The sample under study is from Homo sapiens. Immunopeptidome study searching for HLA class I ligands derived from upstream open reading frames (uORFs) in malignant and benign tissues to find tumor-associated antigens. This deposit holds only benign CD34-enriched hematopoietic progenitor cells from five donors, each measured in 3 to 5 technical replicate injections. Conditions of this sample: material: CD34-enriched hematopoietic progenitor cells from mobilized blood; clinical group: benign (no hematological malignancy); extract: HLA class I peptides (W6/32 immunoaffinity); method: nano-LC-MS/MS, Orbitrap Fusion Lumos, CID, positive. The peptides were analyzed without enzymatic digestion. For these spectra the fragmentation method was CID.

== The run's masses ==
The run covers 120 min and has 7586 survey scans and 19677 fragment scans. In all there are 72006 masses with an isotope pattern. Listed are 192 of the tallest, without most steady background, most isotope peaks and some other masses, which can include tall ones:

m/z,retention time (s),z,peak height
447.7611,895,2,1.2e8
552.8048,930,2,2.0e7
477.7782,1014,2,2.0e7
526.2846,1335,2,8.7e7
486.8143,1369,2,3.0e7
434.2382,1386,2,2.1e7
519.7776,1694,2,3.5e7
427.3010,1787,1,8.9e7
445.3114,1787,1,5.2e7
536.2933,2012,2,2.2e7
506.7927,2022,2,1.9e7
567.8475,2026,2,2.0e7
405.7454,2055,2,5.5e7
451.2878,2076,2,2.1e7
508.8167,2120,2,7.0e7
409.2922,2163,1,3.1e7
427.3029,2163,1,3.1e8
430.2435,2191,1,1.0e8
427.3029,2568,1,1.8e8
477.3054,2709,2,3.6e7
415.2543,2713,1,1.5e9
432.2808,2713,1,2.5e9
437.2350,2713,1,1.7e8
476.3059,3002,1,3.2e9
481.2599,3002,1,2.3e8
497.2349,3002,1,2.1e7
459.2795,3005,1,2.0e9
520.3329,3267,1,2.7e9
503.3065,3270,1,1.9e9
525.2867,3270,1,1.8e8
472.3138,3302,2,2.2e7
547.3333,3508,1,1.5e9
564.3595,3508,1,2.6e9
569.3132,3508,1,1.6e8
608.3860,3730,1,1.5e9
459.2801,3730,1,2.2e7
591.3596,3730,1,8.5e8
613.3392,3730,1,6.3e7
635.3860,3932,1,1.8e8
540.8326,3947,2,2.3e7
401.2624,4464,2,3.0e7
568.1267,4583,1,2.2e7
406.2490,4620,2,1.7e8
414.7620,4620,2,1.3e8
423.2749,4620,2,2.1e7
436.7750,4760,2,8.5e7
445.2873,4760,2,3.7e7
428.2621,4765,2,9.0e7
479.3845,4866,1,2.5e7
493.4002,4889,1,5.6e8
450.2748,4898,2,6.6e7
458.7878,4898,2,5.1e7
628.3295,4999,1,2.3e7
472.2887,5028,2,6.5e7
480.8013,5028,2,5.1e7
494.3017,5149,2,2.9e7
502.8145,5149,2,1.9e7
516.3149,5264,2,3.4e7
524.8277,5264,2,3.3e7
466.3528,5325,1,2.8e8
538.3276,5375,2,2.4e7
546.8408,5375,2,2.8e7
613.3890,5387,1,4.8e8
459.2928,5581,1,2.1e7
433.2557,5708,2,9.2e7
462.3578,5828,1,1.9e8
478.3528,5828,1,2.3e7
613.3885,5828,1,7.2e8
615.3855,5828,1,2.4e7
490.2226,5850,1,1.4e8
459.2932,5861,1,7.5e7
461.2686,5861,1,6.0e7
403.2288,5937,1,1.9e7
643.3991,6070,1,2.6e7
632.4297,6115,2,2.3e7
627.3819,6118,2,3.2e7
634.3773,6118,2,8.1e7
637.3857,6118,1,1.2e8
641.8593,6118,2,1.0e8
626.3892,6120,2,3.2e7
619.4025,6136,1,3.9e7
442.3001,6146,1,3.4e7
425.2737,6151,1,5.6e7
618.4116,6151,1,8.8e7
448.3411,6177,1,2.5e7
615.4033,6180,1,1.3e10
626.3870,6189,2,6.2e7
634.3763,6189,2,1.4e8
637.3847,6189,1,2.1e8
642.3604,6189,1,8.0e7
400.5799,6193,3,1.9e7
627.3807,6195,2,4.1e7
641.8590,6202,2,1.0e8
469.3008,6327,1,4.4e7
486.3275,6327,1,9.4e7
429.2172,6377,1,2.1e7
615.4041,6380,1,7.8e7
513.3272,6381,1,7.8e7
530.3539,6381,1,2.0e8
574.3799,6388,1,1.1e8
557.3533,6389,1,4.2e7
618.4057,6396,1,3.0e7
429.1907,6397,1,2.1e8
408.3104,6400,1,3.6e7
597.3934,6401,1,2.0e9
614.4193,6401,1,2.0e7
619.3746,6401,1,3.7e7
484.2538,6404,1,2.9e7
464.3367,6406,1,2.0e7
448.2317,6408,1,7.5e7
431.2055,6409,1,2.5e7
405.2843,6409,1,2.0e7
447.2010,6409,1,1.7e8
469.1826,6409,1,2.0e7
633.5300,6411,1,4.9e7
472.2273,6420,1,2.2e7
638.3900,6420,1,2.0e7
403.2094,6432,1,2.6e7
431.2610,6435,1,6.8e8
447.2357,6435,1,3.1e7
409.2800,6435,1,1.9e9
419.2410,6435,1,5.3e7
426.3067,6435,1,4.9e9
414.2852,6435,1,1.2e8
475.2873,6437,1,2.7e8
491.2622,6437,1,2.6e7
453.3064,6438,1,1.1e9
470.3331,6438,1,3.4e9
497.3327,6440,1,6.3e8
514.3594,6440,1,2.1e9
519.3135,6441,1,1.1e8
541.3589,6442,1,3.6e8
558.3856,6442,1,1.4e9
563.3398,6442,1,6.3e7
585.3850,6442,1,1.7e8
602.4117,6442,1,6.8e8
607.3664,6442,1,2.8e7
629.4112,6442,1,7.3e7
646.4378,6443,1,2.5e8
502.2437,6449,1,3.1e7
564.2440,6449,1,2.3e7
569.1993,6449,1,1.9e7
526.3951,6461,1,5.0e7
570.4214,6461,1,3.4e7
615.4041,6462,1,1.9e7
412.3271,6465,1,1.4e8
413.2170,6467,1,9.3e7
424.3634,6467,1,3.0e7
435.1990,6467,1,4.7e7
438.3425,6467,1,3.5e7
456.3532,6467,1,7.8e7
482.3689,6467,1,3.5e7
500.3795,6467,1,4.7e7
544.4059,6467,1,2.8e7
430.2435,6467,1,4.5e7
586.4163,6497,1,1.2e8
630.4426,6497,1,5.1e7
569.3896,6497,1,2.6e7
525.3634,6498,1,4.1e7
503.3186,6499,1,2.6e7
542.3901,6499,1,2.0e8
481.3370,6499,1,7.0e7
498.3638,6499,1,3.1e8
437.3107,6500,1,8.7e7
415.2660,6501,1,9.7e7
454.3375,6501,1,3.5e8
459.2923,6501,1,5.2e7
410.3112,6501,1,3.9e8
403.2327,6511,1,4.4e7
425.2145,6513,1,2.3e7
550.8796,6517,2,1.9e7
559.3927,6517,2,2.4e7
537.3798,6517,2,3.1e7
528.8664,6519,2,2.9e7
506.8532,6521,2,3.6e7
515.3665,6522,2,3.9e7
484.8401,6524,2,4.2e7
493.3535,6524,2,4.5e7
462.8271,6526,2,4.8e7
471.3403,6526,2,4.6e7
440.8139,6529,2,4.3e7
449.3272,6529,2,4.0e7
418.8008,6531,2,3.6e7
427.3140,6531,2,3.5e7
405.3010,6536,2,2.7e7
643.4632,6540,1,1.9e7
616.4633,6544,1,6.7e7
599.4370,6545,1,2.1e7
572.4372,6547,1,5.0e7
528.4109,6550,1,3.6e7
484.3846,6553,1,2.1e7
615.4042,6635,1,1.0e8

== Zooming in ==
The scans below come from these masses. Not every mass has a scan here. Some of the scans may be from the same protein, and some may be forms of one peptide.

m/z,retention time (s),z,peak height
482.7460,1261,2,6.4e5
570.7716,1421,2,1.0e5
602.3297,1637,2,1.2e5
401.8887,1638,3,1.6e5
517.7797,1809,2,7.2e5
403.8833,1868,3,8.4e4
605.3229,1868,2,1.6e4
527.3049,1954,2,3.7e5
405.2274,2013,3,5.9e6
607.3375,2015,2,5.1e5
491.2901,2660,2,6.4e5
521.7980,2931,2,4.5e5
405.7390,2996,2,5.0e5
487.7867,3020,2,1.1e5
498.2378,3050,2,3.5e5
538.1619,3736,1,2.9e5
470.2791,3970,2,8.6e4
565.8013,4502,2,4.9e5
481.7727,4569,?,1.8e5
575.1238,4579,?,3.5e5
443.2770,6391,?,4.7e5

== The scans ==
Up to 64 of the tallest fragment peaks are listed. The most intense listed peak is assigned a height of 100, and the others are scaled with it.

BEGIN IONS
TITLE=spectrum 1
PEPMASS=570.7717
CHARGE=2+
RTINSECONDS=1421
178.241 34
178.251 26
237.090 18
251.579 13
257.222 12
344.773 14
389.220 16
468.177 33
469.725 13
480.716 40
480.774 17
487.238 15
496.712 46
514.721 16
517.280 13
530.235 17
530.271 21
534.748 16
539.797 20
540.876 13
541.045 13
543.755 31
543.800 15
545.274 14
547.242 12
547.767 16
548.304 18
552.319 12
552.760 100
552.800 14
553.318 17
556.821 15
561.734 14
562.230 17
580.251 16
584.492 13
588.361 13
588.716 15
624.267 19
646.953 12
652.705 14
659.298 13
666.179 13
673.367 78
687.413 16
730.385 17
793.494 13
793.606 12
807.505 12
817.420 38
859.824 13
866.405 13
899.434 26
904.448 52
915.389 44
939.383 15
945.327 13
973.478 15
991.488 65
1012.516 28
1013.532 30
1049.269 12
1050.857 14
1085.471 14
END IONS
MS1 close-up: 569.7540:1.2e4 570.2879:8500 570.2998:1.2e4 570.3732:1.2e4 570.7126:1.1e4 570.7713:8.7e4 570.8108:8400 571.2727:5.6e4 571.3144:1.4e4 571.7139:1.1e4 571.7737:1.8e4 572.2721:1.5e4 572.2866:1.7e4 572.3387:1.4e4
Ranked matches:
* KPYQGVGSSSM: confident
Labelled peaks:
237.09,y2
468.18,y5
624.27,y7
915.39,y9
389.22,b3
517.28,b4
673.37,b6
730.39,b7
817.42,b8
904.45,b9
991.49,b10
973.48,b10-H2O
487.24,b10-H2O 2+
545.27,internal PYQGV

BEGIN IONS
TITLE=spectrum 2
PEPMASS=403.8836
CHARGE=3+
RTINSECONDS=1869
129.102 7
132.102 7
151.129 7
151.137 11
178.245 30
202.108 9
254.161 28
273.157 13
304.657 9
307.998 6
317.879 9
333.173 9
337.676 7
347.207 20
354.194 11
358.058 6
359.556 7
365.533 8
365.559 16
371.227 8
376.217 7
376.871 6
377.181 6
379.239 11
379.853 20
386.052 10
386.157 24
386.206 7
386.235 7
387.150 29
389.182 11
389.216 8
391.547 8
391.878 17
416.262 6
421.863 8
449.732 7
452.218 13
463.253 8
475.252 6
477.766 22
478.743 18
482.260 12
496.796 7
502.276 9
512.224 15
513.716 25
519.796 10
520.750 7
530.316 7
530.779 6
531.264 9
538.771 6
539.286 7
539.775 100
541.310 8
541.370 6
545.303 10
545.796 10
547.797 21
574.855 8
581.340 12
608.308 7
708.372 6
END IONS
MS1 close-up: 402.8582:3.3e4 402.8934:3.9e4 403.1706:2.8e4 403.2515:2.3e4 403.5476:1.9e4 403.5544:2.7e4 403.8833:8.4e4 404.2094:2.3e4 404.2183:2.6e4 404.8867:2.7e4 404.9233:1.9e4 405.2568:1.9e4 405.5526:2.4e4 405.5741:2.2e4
Ranked matches:
* RPTFYRQEL: confident
Labelled peaks:
132.10,y1
545.30,y4
273.16,y4 2+
708.37,y5
478.74,y7 2+
254.16,b2
502.28,b4
333.17,b5 2+
475.25,b7 2+
539.78,b8 2+
531.26,b8-NH3 2+

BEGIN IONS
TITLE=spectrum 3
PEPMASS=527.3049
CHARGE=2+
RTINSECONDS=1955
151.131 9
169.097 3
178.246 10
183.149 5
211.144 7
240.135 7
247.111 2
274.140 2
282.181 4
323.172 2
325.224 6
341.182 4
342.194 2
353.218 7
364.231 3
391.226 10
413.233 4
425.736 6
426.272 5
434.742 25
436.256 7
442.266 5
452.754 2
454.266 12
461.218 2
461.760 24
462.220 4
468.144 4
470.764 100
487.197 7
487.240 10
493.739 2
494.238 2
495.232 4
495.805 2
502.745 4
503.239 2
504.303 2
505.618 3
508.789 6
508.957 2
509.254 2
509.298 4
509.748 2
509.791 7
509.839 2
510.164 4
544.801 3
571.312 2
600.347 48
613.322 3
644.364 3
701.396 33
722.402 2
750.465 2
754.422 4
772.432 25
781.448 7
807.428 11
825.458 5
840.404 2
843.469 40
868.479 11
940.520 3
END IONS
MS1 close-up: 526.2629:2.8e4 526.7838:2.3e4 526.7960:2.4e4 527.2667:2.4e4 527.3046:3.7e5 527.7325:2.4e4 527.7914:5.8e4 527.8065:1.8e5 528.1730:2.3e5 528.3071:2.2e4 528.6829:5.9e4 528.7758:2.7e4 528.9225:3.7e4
Ranked matches:
* LPAATPRQSL: confident
Labelled peaks:
600.35,y5
701.40,y6
772.43,y7
843.47,y8
940.52,y9
470.76,y9 2+
211.14,b2
282.18,b3
353.22,b4
454.27,b5
461.76,b9 2+
342.19,y6-H2O 2+
754.42,y7-H2O
825.46,y8-H2O
413.23,y8-H2O 2+
436.26,b5-H2O
452.75,b9-H2O 2+
183.15,a2
325.22,a4
426.27,a5
169.10,internal PA
240.14,internal PAA
341.18,internal PAAT

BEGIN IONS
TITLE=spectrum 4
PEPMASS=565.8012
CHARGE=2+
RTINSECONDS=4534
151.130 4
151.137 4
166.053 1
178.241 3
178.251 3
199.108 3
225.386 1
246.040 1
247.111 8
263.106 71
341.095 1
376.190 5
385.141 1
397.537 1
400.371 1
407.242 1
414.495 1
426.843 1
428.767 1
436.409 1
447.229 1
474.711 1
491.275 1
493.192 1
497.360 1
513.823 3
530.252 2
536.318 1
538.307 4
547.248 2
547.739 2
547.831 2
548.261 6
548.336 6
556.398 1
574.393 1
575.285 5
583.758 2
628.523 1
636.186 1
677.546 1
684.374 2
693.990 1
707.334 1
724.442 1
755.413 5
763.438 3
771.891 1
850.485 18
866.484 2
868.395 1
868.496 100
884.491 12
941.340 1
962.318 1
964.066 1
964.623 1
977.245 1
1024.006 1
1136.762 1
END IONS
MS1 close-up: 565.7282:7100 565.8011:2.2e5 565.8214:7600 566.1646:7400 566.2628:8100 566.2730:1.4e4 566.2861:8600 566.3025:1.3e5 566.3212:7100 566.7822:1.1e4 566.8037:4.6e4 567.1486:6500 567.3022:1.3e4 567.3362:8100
Ranked matches:
* TPLLMQALPM[+15.9949]: confident
Labelled peaks:
166.05,y1
263.11,y2
376.19,y3
447.23,y4
575.29,y5
199.11,b2
684.37,b6
755.41,b7
868.50,b8
538.31,b5-H2O
850.49,b8-H2O

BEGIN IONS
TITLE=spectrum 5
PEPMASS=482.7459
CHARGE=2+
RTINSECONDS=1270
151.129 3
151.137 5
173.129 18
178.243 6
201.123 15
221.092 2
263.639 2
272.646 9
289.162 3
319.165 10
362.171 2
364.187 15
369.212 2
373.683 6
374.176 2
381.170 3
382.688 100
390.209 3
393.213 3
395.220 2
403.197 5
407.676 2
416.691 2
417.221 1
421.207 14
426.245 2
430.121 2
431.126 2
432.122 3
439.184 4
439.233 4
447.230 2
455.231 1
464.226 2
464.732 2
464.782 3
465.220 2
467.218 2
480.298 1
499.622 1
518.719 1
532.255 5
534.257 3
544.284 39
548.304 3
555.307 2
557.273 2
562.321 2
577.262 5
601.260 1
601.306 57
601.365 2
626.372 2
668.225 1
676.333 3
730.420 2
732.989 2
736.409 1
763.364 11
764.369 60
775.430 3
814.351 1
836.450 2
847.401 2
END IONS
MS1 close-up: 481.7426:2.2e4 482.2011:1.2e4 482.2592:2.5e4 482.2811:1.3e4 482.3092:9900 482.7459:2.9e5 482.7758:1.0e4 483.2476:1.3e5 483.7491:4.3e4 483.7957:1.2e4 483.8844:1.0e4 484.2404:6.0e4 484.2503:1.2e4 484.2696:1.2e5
Ranked matches:
* SLYGPGTNR: confident
Labelled peaks:
289.16,y2
390.21,y3
447.23,y4
544.28,y5
272.65,y5 2+
601.31,y6
764.37,y7
382.69,y7 2+
439.23,y8 2+
201.12,b2
364.19,b3
421.21,b4
676.33,b7
263.64,y5-H2O 2+
373.68,y7-H2O 2+
374.18,y7-NH3 2+
403.20,b4-H2O
557.27,b6-H2O
173.13,a2
393.21,a4
221.09,internal YG

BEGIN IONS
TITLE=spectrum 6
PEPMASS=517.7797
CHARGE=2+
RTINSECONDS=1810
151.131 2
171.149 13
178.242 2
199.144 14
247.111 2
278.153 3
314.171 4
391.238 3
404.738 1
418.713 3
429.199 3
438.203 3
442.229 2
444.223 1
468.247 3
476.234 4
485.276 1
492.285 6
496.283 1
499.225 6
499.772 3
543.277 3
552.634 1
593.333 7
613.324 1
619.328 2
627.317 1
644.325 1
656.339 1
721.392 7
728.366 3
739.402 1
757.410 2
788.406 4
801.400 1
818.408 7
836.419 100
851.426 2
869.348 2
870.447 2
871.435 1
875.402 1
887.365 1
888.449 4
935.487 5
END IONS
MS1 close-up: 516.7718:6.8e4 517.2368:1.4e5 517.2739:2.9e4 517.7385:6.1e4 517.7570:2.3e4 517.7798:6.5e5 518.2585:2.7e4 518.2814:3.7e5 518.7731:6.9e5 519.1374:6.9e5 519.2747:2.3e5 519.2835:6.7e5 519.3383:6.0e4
Ranked matches:
* VVDQTTLMK: confident
Labelled peaks:
278.15,y2
391.24,y3
492.29,y4
593.33,y5
721.39,y6
836.42,y7
418.71,y7 2+
935.49,y8
468.25,y8 2+
199.14,b2
314.17,b3
442.23,b4
543.28,b5
644.33,b6
757.41,b7
888.45,b8
818.41,y7-H2O
739.40,b7-H2O
870.45,b8-H2O
171.15,a2

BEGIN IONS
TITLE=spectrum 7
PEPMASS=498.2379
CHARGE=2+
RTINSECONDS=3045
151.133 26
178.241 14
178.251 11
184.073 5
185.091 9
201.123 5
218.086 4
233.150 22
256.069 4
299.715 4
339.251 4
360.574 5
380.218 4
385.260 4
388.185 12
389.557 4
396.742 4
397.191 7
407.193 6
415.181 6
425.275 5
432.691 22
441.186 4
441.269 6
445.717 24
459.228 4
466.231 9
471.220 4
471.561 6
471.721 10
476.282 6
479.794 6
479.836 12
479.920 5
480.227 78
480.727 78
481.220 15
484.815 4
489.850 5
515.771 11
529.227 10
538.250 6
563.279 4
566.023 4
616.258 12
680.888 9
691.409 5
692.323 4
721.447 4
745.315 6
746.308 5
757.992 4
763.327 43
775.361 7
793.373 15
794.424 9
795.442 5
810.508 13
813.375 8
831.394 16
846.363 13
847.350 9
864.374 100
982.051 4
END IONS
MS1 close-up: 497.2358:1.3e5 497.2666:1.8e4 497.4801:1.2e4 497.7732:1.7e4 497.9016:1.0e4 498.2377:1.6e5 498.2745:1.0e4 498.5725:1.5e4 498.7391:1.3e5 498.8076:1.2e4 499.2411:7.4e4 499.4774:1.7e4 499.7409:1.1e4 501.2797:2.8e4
Ranked matches:
* SPTENSFTL: confident
Labelled peaks:
233.15,y2
380.22,y3
185.09,b2
415.18,b4
529.23,b5
616.26,b6
763.33,b7
864.37,b8
563.28,y5-H2O
692.32,y6-H2O
793.37,y7-H2O
745.32,b7-H2O
846.36,b8-H2O
847.35,b8-NH3

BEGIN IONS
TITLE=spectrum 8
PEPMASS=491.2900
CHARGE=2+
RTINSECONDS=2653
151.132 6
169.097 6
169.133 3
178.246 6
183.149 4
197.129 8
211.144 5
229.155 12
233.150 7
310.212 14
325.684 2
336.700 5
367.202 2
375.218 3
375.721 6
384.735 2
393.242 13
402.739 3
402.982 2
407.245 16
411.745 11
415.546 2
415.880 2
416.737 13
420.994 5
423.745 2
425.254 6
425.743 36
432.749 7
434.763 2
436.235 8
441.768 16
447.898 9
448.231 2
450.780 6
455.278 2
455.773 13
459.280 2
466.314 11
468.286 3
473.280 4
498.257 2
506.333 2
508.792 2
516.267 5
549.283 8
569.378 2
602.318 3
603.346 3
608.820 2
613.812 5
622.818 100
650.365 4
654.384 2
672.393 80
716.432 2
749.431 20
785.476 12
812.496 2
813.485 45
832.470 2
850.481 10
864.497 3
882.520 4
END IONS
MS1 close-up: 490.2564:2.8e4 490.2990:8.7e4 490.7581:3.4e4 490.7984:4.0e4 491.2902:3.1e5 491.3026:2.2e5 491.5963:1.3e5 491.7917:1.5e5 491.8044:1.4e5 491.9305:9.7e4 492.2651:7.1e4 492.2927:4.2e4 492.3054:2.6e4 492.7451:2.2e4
Ranked matches:
* APPLNAGKTL: fairly confident
Labelled peaks:
233.15,y2
603.35,y6
716.43,y7
813.49,y8
407.25,y8 2+
455.77,y9 2+
169.10,b2
749.43,b8
375.22,b8 2+
850.48,b9
425.74,b9 2+
832.47,b9-H2O
416.74,b9-H2O 2+

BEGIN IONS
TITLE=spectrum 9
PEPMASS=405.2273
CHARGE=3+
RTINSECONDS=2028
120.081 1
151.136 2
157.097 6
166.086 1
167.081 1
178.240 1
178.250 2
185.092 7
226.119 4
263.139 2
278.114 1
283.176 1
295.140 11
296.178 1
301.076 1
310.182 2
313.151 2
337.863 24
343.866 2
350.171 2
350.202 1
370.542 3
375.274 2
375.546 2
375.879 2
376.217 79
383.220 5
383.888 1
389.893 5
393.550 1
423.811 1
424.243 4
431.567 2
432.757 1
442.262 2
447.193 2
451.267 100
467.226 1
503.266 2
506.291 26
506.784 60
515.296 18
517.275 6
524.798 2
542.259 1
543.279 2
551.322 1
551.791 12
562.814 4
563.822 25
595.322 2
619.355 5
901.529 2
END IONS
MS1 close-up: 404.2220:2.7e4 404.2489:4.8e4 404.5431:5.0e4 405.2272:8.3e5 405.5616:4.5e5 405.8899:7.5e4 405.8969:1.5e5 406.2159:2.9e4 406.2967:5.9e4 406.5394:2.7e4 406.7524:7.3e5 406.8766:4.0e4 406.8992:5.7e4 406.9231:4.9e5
Ranked matches:
* SPQPGKLRSPF: confident
Labelled peaks:
166.09,y1
263.14,y2
350.17,y3
619.36,y5
310.18,y5 2+
901.53,y8
451.27,y8 2+
515.30,y9 2+
343.87,y9 3+
563.82,y10 2+
376.22,y10 3+
185.09,b2
313.15,b3
467.23,b5
595.32,b6
432.76,b8 2+
524.80,b10 2+
442.26,y8-H2O 2+
506.29,y9-H2O 2+
506.78,y9-NH3 2+
167.08,b2-H2O
295.14,b3-H2O
424.24,b8-NH3 2+
157.10,a2
226.12,internal PQ
283.18,internal PGK
120.08,imm. F

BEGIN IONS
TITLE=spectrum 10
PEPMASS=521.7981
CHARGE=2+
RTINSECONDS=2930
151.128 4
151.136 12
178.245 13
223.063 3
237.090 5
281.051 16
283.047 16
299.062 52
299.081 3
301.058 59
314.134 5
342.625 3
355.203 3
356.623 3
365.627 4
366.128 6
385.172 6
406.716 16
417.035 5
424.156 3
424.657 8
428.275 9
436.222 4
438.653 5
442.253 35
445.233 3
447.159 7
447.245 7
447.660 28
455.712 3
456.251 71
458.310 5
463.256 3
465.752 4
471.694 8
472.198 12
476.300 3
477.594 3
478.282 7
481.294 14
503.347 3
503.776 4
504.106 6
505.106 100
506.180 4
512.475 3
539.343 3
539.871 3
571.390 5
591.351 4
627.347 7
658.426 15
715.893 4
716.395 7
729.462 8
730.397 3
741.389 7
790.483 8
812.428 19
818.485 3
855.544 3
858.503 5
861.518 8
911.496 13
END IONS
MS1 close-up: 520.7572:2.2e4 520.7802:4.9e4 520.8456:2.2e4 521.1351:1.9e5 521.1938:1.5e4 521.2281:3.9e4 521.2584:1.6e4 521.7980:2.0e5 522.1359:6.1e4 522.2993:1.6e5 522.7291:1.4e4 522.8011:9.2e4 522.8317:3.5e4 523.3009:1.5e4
Ranked matches:
* SPEASLRAVL: confident
Labelled peaks:
458.31,y4
571.39,y5
658.43,y6
729.46,y7
858.50,y8
478.28,y9 2+
314.13,b3
385.17,b4
741.39,b7
812.43,b8
406.72,b8 2+
911.50,b9
456.25,b9 2+
447.25,b9-H2O 2+

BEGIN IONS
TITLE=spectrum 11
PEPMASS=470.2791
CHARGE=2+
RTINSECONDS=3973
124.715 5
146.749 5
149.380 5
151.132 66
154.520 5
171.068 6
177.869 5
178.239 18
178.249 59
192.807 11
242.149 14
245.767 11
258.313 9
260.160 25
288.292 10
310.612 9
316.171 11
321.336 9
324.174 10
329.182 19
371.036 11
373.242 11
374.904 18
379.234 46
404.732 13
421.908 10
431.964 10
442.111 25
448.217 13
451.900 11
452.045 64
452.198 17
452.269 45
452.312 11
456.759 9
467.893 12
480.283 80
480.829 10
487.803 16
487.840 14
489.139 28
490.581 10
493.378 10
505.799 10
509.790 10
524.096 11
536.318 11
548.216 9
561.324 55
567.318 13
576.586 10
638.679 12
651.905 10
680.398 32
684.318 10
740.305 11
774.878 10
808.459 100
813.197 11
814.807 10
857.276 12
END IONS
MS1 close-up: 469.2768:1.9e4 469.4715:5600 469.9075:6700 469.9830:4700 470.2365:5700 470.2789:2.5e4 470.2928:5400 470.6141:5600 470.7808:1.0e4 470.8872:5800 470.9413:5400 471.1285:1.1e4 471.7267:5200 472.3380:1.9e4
Ranked matches:
* APPLTSLQL: confident
Labelled peaks:
260.16,y2
373.24,y3
561.32,y5
379.23,b4
480.28,b5
567.32,b6
680.40,b7
808.46,b8
242.15,y2-H2O
329.18,internal SLQ

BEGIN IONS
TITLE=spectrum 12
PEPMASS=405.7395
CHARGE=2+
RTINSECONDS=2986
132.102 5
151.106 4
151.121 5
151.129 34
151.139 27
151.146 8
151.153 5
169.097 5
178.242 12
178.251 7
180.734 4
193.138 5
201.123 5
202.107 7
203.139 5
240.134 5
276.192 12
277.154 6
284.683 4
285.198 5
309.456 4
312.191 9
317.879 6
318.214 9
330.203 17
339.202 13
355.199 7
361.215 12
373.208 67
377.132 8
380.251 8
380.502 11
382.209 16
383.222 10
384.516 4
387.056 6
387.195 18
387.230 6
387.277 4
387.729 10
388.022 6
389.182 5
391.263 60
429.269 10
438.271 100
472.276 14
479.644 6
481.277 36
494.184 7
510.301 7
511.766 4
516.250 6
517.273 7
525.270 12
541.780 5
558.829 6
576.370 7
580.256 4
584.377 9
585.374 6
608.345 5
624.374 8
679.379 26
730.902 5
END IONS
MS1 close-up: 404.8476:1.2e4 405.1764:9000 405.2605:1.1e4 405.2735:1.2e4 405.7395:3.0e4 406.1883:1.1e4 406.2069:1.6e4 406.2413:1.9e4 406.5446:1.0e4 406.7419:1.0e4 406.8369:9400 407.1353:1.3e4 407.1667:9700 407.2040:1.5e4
Ranked matches:
* APAVVPGSL: fairly confident
Labelled peaks:
132.10,y1
373.21,y4
472.28,y5
169.10,b2
240.13,b3
339.20,b4
438.27,b5
679.38,b8
201.12,y2-H2O
355.20,y4-H2O
624.37,y7-H2O

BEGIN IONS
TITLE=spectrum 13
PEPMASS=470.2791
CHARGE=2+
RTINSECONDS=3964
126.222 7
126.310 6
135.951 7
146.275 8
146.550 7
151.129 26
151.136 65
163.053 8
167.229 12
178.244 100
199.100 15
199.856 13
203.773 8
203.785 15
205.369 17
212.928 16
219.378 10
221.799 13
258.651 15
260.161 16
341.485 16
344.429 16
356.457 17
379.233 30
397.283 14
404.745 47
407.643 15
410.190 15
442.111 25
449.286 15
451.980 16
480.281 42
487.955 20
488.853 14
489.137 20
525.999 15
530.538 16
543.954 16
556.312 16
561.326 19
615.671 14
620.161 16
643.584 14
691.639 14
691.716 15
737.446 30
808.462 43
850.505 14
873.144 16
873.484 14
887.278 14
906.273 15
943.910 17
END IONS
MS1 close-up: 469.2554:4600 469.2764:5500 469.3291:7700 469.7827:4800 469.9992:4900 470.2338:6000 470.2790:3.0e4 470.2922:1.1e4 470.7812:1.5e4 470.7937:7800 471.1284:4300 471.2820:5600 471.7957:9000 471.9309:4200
Ranked matches:
* PAPITQTVI: tentative
* APPLTSLQL: doubtful
The fragments do not clearly separate these candidates.
Labelled peaks (best match):
561.33,y5
379.23,b4
480.28,b5
808.46,b8

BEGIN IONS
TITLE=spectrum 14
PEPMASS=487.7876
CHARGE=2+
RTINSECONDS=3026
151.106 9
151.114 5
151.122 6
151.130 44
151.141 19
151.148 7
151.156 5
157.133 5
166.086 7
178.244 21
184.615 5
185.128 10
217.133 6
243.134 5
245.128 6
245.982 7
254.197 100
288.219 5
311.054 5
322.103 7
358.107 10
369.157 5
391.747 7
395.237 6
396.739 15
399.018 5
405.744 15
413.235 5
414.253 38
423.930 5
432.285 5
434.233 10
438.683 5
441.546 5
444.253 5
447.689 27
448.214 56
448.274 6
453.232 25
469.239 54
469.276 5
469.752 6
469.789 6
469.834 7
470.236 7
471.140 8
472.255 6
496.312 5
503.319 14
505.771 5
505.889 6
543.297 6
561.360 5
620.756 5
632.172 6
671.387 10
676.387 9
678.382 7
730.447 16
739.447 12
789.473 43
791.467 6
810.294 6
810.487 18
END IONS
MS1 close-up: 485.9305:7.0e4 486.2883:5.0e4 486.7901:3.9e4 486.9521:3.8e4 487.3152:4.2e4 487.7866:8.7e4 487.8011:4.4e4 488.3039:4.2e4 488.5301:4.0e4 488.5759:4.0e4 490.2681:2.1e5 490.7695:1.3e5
Ranked matches:
* FPNLAKTAL: confident
Labelled peaks:
432.29,y4
503.32,y5
730.45,y7
414.25,y8 2+
245.13,b2
472.26,b4
543.30,b5
671.39,b6
185.13,y2-H2O
405.74,y8-NH3 2+
413.24,b8-H2O 2+
217.13,a2

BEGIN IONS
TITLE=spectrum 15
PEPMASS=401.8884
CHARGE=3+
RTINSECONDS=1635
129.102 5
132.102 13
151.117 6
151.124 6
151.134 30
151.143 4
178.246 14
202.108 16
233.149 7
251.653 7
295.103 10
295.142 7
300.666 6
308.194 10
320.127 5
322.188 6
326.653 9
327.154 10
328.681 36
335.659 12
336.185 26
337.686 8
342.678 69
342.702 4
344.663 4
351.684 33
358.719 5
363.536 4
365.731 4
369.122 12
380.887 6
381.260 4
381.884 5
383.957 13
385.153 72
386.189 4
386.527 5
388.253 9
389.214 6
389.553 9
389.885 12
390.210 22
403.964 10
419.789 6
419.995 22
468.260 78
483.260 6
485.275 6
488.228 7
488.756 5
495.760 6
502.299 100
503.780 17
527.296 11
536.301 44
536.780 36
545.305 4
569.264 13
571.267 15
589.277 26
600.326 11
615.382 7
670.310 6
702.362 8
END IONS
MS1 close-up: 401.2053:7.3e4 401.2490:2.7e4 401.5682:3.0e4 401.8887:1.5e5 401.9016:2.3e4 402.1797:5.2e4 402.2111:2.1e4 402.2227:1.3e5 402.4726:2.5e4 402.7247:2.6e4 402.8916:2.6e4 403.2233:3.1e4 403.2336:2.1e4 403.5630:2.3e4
Ranked matches:
* RMAETLNQKL: confident
Labelled peaks:
132.10,y1
388.25,y3
502.30,y4
251.65,y4 2+
615.38,y5
308.19,y5 2+
358.72,y6 2+
488.23,b4
589.28,b5
295.14,b5 2+
702.36,b6
351.68,b6 2+
536.78,b9 2+
485.28,y4-NH3
571.27,b5-H2O
342.68,b6-H2O 2+

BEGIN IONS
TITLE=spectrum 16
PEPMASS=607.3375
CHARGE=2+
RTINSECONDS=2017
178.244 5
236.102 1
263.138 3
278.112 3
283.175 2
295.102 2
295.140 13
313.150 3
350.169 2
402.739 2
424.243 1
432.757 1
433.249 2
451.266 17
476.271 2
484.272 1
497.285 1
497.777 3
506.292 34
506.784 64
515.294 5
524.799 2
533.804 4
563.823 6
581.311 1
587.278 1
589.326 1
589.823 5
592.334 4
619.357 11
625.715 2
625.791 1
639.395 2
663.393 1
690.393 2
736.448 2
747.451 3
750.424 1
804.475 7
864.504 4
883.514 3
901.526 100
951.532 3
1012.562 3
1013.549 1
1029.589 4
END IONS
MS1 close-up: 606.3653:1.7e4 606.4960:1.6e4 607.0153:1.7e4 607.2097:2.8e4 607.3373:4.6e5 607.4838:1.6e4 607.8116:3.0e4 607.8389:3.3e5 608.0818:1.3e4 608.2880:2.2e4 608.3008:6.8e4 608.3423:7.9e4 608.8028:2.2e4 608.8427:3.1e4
Same neutral mass as scan 9, at another charge and at about the same time. Recurring here: scan 9's b10 2+, y2, y3, y5, y8, y8 2+, y9 2+ and y10 2+.
Ranked matches:
* SPQPGKLRSPF: confident
Labelled peaks:
263.14,y2
350.17,y3
619.36,y5
747.45,y6
804.48,y7
402.74,y7 2+
901.53,y8
451.27,y8 2+
1029.59,y9
515.29,y9 2+
563.82,y10 2+
313.15,b3
864.50,b8
432.76,b8 2+
951.53,b9
476.27,b9 2+
524.80,b10 2+
883.51,y8-H2O
1012.56,y9-NH3
506.29,y9-H2O 2+
506.78,y9-NH3 2+
295.14,b3-H2O
690.39,b7-H2O
424.24,b8-NH3 2+
283.18,internal PGK
639.40,internal PGKLRS

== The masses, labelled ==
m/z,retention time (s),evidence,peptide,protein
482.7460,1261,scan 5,SLYGPGTNR,NOL7
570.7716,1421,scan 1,KPYQGVGSSSM,LMAN2
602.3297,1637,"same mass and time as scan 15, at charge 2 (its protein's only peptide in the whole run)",RMAETLNQKL,CDH26 (rests on one peptide)
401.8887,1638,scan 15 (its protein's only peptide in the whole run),RMAETLNQKL,CDH26 (rests on one peptide)
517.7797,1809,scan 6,VVDQTTLMK,TRRAP
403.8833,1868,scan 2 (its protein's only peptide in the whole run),RPTFYRQEL,MAPK14 (rests on one peptide)
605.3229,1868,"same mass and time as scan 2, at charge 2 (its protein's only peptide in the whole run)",RPTFYRQEL,MAPK14 (rests on one peptide)
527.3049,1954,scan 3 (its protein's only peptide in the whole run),LPAATPRQSL,PRKAR2A (rests on one peptide)
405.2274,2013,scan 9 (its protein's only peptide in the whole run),SPQPGKLRSPF,DBNL (rests on one peptide)
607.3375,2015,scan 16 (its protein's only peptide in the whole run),SPQPGKLRSPF,DBNL (rests on one peptide)
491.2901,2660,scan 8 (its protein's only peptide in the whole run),APPLNAGKTL,VPS8 (rests on one peptide)
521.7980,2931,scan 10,SPEASLRAVL,ZBTB40
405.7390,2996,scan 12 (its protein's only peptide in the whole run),APAVVPGSL,SEC13 (rests on one peptide)
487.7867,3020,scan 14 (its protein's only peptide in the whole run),FPNLAKTAL,FAM200C (rests on one peptide)
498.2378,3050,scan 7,SPTENSFTL,RRM2
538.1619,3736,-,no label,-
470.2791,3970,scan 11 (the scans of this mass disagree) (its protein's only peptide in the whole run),APPLTSLQL,DYNC2I2 (rests on one peptide)
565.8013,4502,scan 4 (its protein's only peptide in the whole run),TPLLMQALPM[+15.9949],CD74 (rests on one peptide)
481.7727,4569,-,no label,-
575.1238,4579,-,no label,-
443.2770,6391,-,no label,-